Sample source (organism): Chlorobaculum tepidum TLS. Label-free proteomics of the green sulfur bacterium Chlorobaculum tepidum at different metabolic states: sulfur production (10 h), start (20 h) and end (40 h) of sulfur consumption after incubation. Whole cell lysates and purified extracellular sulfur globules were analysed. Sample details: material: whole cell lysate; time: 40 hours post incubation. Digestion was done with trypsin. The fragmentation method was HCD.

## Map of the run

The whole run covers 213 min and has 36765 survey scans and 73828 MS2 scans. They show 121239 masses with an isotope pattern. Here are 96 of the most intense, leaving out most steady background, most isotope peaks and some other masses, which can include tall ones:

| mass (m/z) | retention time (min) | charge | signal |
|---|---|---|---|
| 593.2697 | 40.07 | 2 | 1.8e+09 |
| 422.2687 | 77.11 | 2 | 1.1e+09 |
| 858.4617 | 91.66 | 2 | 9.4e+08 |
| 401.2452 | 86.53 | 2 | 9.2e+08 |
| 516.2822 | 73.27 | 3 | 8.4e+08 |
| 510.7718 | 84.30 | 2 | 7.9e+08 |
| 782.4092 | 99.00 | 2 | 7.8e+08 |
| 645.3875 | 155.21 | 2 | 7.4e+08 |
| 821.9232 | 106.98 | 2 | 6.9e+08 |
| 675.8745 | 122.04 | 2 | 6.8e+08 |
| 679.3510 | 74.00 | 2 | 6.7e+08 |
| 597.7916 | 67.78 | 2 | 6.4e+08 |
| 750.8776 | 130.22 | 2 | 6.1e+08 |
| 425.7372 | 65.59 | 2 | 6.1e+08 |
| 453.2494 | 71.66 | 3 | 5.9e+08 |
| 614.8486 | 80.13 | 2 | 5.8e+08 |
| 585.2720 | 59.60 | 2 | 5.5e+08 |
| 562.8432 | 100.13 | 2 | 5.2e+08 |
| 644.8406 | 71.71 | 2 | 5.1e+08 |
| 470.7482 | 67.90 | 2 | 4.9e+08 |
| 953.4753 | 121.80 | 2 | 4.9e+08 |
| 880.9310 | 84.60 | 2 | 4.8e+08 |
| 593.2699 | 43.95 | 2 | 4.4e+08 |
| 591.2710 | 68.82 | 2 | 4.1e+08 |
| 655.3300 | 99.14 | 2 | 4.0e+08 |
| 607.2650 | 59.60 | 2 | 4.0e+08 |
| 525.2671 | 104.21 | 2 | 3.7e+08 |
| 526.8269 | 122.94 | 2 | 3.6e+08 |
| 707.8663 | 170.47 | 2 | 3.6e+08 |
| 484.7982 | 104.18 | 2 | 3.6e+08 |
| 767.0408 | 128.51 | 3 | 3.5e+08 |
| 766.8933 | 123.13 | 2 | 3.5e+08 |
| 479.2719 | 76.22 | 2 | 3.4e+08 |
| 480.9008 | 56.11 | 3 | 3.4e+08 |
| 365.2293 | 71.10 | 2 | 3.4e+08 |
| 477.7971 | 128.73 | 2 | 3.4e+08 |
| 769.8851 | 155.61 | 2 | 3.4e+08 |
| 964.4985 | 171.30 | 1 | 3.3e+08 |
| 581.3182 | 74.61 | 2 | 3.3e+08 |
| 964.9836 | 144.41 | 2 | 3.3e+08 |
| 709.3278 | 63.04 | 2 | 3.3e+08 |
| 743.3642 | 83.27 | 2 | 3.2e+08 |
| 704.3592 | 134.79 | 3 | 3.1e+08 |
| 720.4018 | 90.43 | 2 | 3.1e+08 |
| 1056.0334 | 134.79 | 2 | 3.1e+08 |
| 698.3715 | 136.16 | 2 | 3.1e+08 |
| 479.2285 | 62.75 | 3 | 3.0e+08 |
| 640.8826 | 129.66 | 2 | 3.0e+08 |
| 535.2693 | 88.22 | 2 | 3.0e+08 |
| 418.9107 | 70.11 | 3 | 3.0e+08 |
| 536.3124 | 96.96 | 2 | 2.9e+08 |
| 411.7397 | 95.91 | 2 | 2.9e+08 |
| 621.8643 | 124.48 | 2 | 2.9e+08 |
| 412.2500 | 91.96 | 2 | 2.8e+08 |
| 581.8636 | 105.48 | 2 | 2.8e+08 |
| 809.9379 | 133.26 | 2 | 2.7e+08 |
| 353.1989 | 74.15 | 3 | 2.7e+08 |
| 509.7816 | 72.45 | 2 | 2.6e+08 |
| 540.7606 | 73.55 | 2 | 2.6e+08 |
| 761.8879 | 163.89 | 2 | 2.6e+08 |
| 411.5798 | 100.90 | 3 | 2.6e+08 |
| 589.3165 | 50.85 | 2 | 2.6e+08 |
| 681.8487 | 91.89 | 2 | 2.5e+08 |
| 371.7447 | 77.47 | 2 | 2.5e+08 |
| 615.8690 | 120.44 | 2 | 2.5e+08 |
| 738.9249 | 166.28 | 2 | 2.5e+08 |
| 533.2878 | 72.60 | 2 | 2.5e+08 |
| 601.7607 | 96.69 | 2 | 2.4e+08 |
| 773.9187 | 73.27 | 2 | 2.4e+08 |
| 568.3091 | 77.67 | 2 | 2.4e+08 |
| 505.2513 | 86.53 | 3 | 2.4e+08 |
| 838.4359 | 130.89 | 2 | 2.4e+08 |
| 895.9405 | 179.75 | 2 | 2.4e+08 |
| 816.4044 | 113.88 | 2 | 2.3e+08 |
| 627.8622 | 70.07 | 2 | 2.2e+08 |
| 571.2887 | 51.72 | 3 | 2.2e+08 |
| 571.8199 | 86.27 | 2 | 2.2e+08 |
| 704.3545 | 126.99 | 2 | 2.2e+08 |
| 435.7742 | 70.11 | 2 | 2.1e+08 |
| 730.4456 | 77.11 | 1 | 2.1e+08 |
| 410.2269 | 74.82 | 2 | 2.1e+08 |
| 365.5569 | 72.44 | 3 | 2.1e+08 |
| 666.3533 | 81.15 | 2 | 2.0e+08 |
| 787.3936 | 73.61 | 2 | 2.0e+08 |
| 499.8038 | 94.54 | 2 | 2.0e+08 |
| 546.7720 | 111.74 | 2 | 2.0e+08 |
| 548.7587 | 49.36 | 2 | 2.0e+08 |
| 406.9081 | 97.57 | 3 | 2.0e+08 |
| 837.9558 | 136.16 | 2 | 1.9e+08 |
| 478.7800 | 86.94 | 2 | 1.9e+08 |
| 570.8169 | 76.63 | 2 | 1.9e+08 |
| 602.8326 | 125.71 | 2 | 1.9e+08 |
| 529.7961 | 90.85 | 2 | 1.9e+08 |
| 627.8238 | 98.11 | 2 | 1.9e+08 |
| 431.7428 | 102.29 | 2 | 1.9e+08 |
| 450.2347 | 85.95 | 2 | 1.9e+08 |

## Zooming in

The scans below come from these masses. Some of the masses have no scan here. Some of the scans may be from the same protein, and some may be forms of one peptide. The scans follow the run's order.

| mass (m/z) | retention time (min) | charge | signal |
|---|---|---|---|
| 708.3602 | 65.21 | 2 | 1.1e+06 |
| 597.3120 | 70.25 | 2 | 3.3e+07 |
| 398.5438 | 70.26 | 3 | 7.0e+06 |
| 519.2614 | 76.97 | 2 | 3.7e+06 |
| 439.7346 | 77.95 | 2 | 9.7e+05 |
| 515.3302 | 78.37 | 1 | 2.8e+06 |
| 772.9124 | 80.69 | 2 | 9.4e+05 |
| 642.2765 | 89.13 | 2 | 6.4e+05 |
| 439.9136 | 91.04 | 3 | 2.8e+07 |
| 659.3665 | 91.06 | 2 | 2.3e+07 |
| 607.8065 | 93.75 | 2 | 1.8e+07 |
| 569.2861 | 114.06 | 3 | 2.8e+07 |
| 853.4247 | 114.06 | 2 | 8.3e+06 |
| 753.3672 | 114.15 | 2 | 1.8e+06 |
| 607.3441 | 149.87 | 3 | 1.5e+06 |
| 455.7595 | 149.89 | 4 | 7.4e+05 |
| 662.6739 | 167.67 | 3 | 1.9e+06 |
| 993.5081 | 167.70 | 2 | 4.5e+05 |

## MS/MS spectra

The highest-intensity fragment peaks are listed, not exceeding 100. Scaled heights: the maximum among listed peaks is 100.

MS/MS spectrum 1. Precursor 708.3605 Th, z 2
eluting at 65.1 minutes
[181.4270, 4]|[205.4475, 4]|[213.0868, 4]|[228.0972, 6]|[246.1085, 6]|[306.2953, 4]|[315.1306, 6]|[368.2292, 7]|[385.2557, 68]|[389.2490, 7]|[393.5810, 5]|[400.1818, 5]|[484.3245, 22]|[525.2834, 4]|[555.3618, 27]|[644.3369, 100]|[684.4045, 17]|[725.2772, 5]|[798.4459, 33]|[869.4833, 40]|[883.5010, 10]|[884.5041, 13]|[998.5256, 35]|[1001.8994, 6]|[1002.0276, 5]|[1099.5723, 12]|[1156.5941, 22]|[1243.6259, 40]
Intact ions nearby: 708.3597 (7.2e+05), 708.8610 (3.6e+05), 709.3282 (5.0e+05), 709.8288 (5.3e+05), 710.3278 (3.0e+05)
Peak identities:
- y3, 385.2557
- y4, 484.3245
- y5, 555.3618
- y6, 684.4045
- y7, 798.4459
- y8, 869.4833
- y9, 998.5256
- y10, 1099.5723
- y11, 1156.5941
- y12, 1243.6259
- y3-NH3, 368.2292
- b5-H2O, 400.1818
- int(SGT-H2O), 228.0972
- int(SGT), 246.1085
- int(EAN), 315.1306
Best match: TASGTEANEAVPLR
Estimated confidence: confident

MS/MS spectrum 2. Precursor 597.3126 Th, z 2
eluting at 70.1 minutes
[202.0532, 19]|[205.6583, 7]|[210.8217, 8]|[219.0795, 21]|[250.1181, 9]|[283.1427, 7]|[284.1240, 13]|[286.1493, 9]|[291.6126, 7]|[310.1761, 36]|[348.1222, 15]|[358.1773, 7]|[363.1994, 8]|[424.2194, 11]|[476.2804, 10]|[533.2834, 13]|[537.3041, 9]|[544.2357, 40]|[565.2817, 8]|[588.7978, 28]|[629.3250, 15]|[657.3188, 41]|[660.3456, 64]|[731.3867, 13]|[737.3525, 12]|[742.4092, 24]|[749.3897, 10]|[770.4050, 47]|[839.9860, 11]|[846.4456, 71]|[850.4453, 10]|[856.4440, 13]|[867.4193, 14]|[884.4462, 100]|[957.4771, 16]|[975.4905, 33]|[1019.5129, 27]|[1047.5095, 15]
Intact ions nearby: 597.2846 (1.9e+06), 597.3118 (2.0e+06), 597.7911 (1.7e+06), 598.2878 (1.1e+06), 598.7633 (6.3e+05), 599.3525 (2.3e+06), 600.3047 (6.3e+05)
Peak identities:
- y2, 310.1761
- y3, 424.2194
- y4, 537.3041
- b2, 286.1493
- b4, 544.2357
- b5, 657.3188
- b6, 770.4050
- b7, 884.4462
- b8, 1047.5095
- y8-H2O, 1019.5129
- b7-NH3, 867.4193
- a5, 629.3250
- a6, 742.4092
- precursor-NH3^2, 588.7978
Best match: REEELLNYK
Estimated confidence: confident

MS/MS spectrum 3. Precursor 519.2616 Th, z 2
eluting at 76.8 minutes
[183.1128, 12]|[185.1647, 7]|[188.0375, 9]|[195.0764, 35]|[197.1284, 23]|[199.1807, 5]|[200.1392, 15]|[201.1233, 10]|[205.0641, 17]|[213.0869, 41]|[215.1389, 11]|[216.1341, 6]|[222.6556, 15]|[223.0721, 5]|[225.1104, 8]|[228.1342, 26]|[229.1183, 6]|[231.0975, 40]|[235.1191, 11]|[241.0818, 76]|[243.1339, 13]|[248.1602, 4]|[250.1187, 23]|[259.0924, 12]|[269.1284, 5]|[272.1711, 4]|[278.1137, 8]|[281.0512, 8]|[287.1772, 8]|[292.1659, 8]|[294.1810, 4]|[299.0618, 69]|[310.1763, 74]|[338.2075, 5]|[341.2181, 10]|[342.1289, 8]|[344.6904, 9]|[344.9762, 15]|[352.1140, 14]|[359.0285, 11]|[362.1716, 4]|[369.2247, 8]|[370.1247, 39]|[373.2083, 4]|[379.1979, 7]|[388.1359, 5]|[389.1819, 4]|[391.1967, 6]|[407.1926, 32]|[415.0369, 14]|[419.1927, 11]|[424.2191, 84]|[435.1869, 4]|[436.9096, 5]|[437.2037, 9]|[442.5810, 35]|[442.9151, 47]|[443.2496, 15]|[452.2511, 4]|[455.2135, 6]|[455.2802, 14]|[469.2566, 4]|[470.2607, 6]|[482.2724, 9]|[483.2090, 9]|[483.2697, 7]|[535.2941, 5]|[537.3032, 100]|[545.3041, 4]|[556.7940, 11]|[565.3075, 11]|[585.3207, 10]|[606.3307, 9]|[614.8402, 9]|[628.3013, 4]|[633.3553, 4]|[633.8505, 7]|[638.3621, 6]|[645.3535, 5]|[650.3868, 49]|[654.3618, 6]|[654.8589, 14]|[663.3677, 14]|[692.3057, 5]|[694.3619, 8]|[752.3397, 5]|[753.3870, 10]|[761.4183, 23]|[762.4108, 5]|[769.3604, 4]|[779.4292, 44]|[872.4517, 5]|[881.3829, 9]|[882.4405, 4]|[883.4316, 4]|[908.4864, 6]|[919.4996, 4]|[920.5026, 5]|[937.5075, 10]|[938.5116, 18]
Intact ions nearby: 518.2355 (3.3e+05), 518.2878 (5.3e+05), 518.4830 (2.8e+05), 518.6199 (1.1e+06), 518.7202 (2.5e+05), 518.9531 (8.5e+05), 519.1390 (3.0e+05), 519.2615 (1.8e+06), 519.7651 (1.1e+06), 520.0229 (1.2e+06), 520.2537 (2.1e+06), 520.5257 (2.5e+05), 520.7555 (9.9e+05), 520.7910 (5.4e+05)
Against scan 2, the neutral mass is about 156.10 Da lighter. Recurring here: that scan's y2, y3 and y4. Moved by the same mass: scan 2's b4 to 388.1359 (b3 here).
Peak identities:
- y2, 310.1763
- y3, 424.2191
- y4, 537.3032
- y5, 650.3868
- y6, 779.4292
- b2, 259.0924
- b3, 388.1359
- y2-H2O, 292.1659
- y3-NH3, 407.1926
- y5-NH3, 633.3553
- y6-H2O, 761.4183
- y6-NH3, 762.4108
- b2-H2O, 241.0818
- b3-H2O, 370.1247
- b4-H2O, 483.2090
- a2, 231.0975
- int(LLN), 341.2181
- int(LNY), 391.1967
- int(ELLN), 470.2607
Best match: EEELLNYK
Estimated confidence: confident

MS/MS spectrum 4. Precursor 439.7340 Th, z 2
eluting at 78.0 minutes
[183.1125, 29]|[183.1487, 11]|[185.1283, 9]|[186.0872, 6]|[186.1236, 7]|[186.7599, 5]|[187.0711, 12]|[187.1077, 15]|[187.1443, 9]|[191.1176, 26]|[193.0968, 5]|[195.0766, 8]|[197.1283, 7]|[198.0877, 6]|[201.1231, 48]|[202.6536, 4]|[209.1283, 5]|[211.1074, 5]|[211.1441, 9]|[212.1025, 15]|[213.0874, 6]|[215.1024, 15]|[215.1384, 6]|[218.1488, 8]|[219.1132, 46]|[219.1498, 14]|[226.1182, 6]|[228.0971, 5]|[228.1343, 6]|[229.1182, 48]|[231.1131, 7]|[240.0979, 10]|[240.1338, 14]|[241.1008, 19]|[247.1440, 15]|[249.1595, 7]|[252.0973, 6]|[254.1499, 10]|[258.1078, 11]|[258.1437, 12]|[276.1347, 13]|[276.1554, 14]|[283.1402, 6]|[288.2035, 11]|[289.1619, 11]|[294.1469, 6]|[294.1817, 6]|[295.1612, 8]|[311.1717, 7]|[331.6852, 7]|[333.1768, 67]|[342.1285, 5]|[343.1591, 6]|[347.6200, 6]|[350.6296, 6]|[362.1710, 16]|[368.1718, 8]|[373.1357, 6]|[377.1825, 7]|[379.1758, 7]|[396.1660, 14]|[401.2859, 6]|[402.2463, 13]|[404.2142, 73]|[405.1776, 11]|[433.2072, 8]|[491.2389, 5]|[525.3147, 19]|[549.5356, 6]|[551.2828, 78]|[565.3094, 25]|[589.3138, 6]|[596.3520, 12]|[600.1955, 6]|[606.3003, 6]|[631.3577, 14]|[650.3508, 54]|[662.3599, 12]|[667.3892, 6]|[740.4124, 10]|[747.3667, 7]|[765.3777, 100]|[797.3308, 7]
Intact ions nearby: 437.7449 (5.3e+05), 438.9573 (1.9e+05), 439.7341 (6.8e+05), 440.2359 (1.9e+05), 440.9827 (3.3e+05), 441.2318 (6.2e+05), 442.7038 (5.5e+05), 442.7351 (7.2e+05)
Peak identities:
- y2, 276.1554
- y3, 333.1768
- y4, 404.2142
- y5, 551.2828
- y6, 650.3508
- y7, 765.3777
- b2, 229.1182
- y2-H2O, 258.1437
- y7-H2O, 747.3667
- b2-H2O, 211.1074
- a2, 201.1231
- int(GE), 187.0711
- int(DV-CO), 187.1077
- int(FA-CO), 191.1176
- int(DV), 215.1024
- int(FA), 219.1132
- int(VF-CO), 219.1498
- int(AGE-H2O), 240.0979
- int(VF), 247.1440
- int(AGE), 258.1078
- int(FAG), 276.1347
- int(DVF), 362.1710
- int(FAGE), 405.1776
- int(DVFA), 433.2072
Best match: IDVFAGEK
Estimated confidence: confident

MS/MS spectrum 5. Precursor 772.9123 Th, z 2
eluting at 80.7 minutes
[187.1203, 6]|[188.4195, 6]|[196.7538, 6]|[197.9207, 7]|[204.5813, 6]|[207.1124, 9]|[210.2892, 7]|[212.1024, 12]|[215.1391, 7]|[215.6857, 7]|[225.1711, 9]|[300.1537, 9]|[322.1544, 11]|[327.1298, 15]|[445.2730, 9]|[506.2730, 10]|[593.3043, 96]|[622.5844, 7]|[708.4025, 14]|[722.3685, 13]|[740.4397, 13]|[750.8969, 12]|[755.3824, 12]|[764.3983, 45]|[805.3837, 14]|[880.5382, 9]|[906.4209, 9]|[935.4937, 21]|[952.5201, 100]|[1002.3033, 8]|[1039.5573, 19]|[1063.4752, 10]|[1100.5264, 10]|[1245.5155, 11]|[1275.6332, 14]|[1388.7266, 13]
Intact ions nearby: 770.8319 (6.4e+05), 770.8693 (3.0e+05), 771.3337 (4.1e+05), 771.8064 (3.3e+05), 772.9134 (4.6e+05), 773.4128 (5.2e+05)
Peak identities:
- y4, 506.2730
- y5, 593.3043
- y7, 805.3837
- y11, 1275.6332
- y12, 1388.7266
- b6, 740.4397
- b8, 952.5201
- b9, 1039.5573
- b8-NH3, 935.4937
- precursor-NH3^2, 764.3983
Best match: RLLQQTPDSPYAR
Estimated confidence: confident

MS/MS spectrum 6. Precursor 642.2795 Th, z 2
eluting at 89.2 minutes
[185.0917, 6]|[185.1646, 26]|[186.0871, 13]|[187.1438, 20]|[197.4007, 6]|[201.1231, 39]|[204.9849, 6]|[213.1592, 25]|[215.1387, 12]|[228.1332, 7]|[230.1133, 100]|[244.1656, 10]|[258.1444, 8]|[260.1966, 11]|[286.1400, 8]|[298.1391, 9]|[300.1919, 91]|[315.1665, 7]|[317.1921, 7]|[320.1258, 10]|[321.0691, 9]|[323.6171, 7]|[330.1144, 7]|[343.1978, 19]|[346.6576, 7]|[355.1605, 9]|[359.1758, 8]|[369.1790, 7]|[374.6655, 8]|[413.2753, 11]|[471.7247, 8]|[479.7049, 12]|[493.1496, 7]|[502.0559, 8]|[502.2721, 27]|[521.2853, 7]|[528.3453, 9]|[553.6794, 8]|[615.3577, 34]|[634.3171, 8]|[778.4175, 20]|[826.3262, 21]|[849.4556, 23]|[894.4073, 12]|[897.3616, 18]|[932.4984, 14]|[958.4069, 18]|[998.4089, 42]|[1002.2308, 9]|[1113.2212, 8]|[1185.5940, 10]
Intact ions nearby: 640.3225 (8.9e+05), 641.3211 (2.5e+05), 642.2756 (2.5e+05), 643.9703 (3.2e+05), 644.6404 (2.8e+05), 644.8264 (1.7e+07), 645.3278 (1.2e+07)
Peak identities: -
Best match: not identified

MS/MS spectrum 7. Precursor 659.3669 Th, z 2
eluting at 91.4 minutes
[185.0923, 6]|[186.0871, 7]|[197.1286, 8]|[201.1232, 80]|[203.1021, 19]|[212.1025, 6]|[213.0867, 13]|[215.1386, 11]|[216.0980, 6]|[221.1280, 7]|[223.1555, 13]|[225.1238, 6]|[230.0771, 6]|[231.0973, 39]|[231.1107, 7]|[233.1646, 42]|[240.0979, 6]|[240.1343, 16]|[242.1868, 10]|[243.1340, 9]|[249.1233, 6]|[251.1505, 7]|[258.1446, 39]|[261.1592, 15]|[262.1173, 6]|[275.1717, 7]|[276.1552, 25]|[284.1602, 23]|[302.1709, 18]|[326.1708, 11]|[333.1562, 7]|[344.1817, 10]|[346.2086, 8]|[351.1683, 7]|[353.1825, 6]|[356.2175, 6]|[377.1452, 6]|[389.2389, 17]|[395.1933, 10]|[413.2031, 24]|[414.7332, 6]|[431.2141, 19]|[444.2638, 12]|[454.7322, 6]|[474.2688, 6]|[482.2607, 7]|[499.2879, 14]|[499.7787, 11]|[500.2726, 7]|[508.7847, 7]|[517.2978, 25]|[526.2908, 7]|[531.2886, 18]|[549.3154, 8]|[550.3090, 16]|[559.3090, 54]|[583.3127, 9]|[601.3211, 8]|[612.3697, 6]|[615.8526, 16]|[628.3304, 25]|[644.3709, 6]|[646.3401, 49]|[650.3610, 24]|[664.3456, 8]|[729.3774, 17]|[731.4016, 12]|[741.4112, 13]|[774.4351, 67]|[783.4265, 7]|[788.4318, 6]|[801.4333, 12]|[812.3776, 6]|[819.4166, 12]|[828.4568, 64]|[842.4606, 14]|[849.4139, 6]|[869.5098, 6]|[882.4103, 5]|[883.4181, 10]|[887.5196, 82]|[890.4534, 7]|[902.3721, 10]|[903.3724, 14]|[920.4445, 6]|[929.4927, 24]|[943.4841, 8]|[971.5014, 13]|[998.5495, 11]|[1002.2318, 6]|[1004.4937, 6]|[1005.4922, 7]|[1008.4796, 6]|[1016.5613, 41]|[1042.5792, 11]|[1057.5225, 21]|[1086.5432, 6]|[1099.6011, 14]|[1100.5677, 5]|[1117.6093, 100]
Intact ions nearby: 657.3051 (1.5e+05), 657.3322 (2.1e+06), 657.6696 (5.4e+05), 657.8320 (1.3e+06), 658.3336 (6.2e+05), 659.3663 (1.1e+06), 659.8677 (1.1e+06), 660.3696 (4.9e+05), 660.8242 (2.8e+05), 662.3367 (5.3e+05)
Peak identities:
- y2, 276.1552
- y3, 389.2389
- y4, 517.2978
- y5, 646.3401
- y6, 774.4351
- y7, 887.5196
- y7^2, 444.2638
- y8, 1016.5613
- y8^2, 508.7847
- y9, 1117.6093
- y9^2, 559.3090
- y10^2, 615.8526
- b2, 201.1232
- b3, 302.1709
- b4, 431.2141
- b7, 801.4333
- b8, 929.4927
- b9, 1042.5792
- y2-H2O, 258.1446
- y4-H2O, 499.2879
- y4-NH3, 500.2726
- y5-H2O, 628.3304
- y7-H2O, 869.5098
- y8-H2O, 998.5495
- y8-H2O^2, 499.7787
- y9-H2O, 1099.6011
- b3-H2O, 284.1602
- b4-H2O, 413.2031
- b5-H2O, 526.2908
- b7-H2O, 783.4265
- precursor-H2O^2, 650.3610
- int(LT-H2O), 197.1286
- int(TE-CO), 203.1021
- int(TE-H2O), 213.0867
- int(LT), 215.1386
- int(EL-H2O), 225.1238
- int(TE), 231.0973
- int(LK), 242.1868
- int(EL), 243.1340
- int(LTE-H2O), 326.1708
- int(LTE), 344.1817
Best match: SLTELKEQLEK
Estimated confidence: confident

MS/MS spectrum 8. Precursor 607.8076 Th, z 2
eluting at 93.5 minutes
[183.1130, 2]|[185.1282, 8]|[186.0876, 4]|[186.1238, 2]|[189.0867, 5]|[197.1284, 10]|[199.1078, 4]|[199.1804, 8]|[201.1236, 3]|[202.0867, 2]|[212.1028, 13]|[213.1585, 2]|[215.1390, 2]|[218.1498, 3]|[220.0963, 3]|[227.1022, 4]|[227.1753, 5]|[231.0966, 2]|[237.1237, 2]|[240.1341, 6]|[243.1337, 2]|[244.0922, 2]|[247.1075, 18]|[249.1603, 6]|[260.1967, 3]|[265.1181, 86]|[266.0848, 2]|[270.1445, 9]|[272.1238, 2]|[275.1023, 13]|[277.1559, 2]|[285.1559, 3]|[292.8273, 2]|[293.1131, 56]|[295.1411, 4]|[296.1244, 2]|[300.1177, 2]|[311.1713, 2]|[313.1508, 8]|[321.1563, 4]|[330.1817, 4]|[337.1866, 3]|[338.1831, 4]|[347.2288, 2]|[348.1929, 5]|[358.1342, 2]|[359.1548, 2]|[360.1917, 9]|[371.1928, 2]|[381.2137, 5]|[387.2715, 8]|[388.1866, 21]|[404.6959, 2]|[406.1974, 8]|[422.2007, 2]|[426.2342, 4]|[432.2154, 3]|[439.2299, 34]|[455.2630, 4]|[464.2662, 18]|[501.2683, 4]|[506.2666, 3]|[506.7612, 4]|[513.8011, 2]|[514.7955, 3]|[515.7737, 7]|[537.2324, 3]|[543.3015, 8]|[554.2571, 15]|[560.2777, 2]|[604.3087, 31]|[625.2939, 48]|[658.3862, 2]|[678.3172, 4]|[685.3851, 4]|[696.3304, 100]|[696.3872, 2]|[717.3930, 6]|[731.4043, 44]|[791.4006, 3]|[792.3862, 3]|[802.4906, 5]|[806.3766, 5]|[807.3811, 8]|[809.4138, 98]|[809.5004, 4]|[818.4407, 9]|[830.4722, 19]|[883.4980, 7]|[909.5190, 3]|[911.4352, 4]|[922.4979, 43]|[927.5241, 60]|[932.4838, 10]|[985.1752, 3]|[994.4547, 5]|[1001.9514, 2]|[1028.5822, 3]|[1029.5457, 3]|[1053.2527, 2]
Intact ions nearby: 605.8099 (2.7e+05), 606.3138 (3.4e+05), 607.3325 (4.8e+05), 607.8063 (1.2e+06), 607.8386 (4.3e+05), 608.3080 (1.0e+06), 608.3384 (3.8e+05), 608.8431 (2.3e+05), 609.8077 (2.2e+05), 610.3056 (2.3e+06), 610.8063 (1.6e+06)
Peak identities:
- y2, 338.1831
- y3, 439.2299
- y4, 554.2571
- y5, 625.2939
- y5^2, 313.1508
- y6, 696.3304
- y7, 809.4138
- y8, 922.4979
- b2, 293.1131
- b3, 406.1974
- y2-NH3, 321.1563
- y3-NH3, 422.2007
- y4-NH3, 537.2324
- y6-H2O, 678.3172
- y7-H2O, 791.4006
- y7-NH3, 792.3862
- b2-H2O, 275.1023
- b3-H2O, 388.1866
- b4-H2O, 501.2683
- a2, 265.1181
- int(LA), 185.1282
- int(IL-CO), 199.1804
- int(IL), 227.1753
- int(YI-CO), 249.1603
- int(YI), 277.1559
- int(AADT), 359.1548
- int(LAAD), 371.1928
Best match: EYILAADTYR
Estimated confidence: confident
Apparently also in the isolation window: STVPVGTADLVR/2 at m/z 607.84, with b2 189.0867, y3 387.2715, y7 731.4043, y8 830.4722, y9 927.5241

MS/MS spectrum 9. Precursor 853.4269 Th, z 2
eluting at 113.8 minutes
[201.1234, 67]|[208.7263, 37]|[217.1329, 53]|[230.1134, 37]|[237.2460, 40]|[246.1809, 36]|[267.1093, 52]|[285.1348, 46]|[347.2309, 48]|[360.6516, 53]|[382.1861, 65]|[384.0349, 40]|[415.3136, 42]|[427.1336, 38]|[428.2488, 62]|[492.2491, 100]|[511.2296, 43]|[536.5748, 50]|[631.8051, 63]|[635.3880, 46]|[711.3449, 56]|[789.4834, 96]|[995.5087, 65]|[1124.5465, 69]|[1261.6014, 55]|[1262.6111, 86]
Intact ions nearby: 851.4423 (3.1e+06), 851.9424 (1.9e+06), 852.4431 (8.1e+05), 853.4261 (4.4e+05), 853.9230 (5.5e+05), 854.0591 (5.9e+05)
Peak identities:
- y2, 246.1809
- y3, 347.2309
- y8, 995.5087
- y9, 1124.5465
- y10, 1261.6014
- b2, 201.1234
- b6, 711.3449
- int(PFH), 382.1861
- int(PFHE), 511.2296
Best match: LSPFHELDQEYTVK
Estimated confidence: probable

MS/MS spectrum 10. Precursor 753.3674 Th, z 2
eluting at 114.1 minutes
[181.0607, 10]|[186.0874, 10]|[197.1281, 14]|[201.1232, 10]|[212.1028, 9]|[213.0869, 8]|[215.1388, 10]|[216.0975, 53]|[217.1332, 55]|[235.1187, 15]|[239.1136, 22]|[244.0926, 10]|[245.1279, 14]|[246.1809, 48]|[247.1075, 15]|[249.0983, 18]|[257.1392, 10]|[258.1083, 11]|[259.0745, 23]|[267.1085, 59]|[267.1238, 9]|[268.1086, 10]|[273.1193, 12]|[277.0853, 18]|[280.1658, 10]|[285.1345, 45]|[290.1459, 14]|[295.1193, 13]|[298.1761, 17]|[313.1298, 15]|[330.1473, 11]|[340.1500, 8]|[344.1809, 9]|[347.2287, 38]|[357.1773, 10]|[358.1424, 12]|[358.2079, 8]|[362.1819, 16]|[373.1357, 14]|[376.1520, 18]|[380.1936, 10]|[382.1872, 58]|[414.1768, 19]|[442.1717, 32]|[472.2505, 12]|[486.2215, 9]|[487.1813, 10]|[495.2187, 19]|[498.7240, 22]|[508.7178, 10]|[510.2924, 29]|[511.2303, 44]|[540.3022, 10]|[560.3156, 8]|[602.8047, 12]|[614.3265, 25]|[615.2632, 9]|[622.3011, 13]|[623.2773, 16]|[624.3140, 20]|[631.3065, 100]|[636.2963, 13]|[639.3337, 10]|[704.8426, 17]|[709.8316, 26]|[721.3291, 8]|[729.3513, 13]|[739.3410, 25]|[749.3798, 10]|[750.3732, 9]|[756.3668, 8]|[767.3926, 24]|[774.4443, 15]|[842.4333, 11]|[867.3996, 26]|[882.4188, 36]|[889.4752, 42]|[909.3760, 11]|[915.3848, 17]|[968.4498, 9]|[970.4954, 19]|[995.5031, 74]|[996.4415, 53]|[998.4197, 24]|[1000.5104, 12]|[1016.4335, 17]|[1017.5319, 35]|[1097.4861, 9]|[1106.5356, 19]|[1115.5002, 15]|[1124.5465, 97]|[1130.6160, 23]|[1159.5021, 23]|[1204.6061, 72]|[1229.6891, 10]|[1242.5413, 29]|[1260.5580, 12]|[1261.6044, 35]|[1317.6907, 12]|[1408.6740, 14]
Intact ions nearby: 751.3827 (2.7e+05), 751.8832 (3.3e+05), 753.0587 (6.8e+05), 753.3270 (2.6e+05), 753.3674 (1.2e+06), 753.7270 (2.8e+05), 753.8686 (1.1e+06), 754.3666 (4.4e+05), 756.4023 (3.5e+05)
Against scan 9, this peptide measures about 200.12 Da lighter. The peaks in common include that scan's y2, y3, y8, y9 and y10. Shifted by that mass: that scan's b6 to 511.2303 (b4 here).
Peak identities:
- y2, 246.1809
- y3, 347.2287
- y4, 510.2924
- y5, 639.3337
- y6, 767.3926
- y7, 882.4188
- y8, 995.5031
- y9, 1124.5465
- y10, 1261.6044
- y10^2, 631.3065
- y11, 1408.6740
- y11^2, 704.8426
- b2, 245.1279
- b3, 382.1872
- b4, 511.2303
- b5, 624.3140
- b6, 739.3410
- b7, 867.3996
- b8, 996.4415
- b8^2, 498.7240
- b9, 1159.5021
- b10, 1260.5580
- y6-H2O, 749.3798
- y6-NH3, 750.3732
- y9-H2O, 1106.5356
- b6-H2O, 721.3291
- b10-H2O, 1242.5413
- a2, 217.1332
- a8, 968.4498
- int(TV), 201.1232
- int(DQ-CO), 216.0975
- int(HE-CO), 239.1136
- int(DQ), 244.0926
- int(HE-H2O), 249.0983
- int(FH-CO), 257.1392
- int(QE), 258.1083
- int(HE), 267.1085
- int(FH), 285.1345
- int(LDQ), 357.1773
- int(HEL-H2O), 362.1819
- int(DQE), 373.1357
- int(HEL), 380.1936
- int(FHE), 414.1768
- int(ELDQ), 486.2215
- int(HELD), 495.2187
Best match: PFHELDQEYTVK
Estimated confidence: confident

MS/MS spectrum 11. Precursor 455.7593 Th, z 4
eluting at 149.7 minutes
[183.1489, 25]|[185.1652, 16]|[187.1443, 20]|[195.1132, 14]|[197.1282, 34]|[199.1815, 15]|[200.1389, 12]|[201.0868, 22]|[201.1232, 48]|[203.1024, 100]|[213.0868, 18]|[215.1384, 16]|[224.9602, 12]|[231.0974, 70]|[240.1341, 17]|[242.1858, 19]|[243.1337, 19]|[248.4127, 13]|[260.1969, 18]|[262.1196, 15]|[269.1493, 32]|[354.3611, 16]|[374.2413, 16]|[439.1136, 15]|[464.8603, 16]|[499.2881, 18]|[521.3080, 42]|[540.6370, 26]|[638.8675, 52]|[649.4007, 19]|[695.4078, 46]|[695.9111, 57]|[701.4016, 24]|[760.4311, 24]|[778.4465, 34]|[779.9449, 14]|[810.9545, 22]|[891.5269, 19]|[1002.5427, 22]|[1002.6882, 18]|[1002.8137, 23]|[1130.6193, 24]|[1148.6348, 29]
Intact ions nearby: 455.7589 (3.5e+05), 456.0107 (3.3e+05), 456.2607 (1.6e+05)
Compared with scan 7, the neutral mass is about 502.29 Da heavier. Recurring here: scan 7's b2. Shifted by that mass, divided by the ion's charge: that scan's y2 to 778.4465 (y6 here), y3 to 891.5269 (y7 here), y5 to 1148.6348 (y9 here), y7^2 to 695.4078 (y11^2 here).
Peak identities:
- y2, 260.1969
- y3, 374.2413
- y4, 521.3080
- y5, 649.4007
- y6, 778.4465
- y7, 891.5269
- y9, 1148.6348
- y10^2, 638.8675
- y11^2, 695.4078
- y13^3, 540.6370
- b2, 201.1232
- y2-H2O, 242.1858
- y6-H2O, 760.4311
- y9-H2O, 1130.6193
- int(LKEQ), 499.2881
- y11^2+i, 695.9111
Best match: SLTELKEQLEKFNLK
Estimated confidence: confident

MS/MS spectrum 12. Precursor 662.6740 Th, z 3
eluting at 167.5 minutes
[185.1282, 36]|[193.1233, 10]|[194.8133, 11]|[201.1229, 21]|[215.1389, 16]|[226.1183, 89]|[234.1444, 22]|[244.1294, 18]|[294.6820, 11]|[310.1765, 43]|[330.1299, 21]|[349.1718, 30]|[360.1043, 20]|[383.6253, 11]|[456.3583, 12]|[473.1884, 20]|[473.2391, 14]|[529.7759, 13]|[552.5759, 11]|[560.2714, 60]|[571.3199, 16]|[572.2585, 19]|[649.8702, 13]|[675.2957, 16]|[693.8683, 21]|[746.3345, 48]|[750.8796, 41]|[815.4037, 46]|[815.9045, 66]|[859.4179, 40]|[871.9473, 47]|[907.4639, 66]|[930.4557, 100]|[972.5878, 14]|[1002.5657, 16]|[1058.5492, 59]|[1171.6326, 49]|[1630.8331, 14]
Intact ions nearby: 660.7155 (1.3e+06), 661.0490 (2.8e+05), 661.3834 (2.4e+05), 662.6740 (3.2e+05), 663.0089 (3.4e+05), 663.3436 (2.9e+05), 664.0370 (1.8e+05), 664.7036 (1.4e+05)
Peak identities:
- y2, 310.1765
- y3, 473.2391
- y4, 560.2714
- y5, 675.2957
- y6, 746.3345
- y7, 859.4179
- y8, 930.4557
- y9, 1058.5492
- y9^2, 529.7759
- y10, 1171.6326
- y13^2, 750.8796
- y14^2, 815.4037
- y15^2, 871.9473
- y16^2, 907.4639
- b3, 244.1294
- b3-H2O, 226.1183
- int(AL), 185.1282
- int(DDV), 330.1299
- int(EDD), 360.1043
- int(LEDD), 473.1884
- y14^2+i, 815.9045
Best match: ATALEDDVLKALADSYYK
Estimated confidence: confident

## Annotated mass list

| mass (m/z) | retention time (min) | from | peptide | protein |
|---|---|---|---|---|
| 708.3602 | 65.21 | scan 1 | TASGTEANEAVPLR | Fe/B12 periplasmic-binding domain-containing protein (Q8KFB4) |
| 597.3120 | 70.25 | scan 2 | REEELLNYK | rpoA |
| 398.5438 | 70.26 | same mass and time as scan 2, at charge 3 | REEELLNYK | rpoA |
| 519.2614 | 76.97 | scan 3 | EEELLNYK | rpoA |
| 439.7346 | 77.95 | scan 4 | IDVFAGEK | Fe/B12 periplasmic-binding domain-containing protein (Q8KFB4) |
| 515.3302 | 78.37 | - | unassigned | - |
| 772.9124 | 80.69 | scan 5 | RLLQQTPDSPYAR | Outer membrane lipoprotein BamD-like domain-containing protein (Q8KGF1) |
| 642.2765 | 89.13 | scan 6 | unassigned | - |
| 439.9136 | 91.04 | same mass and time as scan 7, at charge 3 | SLTELKEQLEK | rpoA |
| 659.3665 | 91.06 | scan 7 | SLTELKEQLEK | rpoA |
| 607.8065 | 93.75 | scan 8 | EYILAADTYR | Outer membrane lipoprotein BamD-like domain-containing protein (Q8KGF1) |
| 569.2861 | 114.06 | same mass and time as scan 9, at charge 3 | LSPFHELDQEYTVK | Outer membrane lipoprotein BamD-like domain-containing protein (Q8KGF1) |
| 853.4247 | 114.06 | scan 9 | LSPFHELDQEYTVK | Outer membrane lipoprotein BamD-like domain-containing protein (Q8KGF1) |
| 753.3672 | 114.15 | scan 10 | PFHELDQEYTVK | Outer membrane lipoprotein BamD-like domain-containing protein (Q8KGF1) |
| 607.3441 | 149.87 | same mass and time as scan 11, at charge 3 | SLTELKEQLEKFNLK | rpoA |
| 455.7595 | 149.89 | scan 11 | SLTELKEQLEKFNLK | rpoA |
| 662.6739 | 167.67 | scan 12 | ATALEDDVLKALADSYYK | Outer membrane lipoprotein BamD-like domain-containing protein (Q8KGF1) |
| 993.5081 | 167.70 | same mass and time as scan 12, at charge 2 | ATALEDDVLKALADSYYK | Outer membrane lipoprotein BamD-like domain-containing protein (Q8KGF1) |

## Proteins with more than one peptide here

- Scans 1 and 4: 2 peptides of Fe/B12 periplasmic-binding domain-containing protein (CT0413, Q8KFB4). These scans cover residues 68-81 and 97-104 of its 423 residues.
- Scans 2, 3, 7 and 11: 4 peptides of DNA-directed RNA polymerase subunit alpha (rpoA, Q8KAJ8). These scans cover residues 288-296 and 302-316 of its 328 residues.
- Scans 5, 8, 9, 10 and 12: 5 peptides of Outer membrane lipoprotein BamD-like domain-containing protein (CT0017, Q8KGF1). These scans cover residues 147-164, 167-189 and 202-215 of its 382 residues.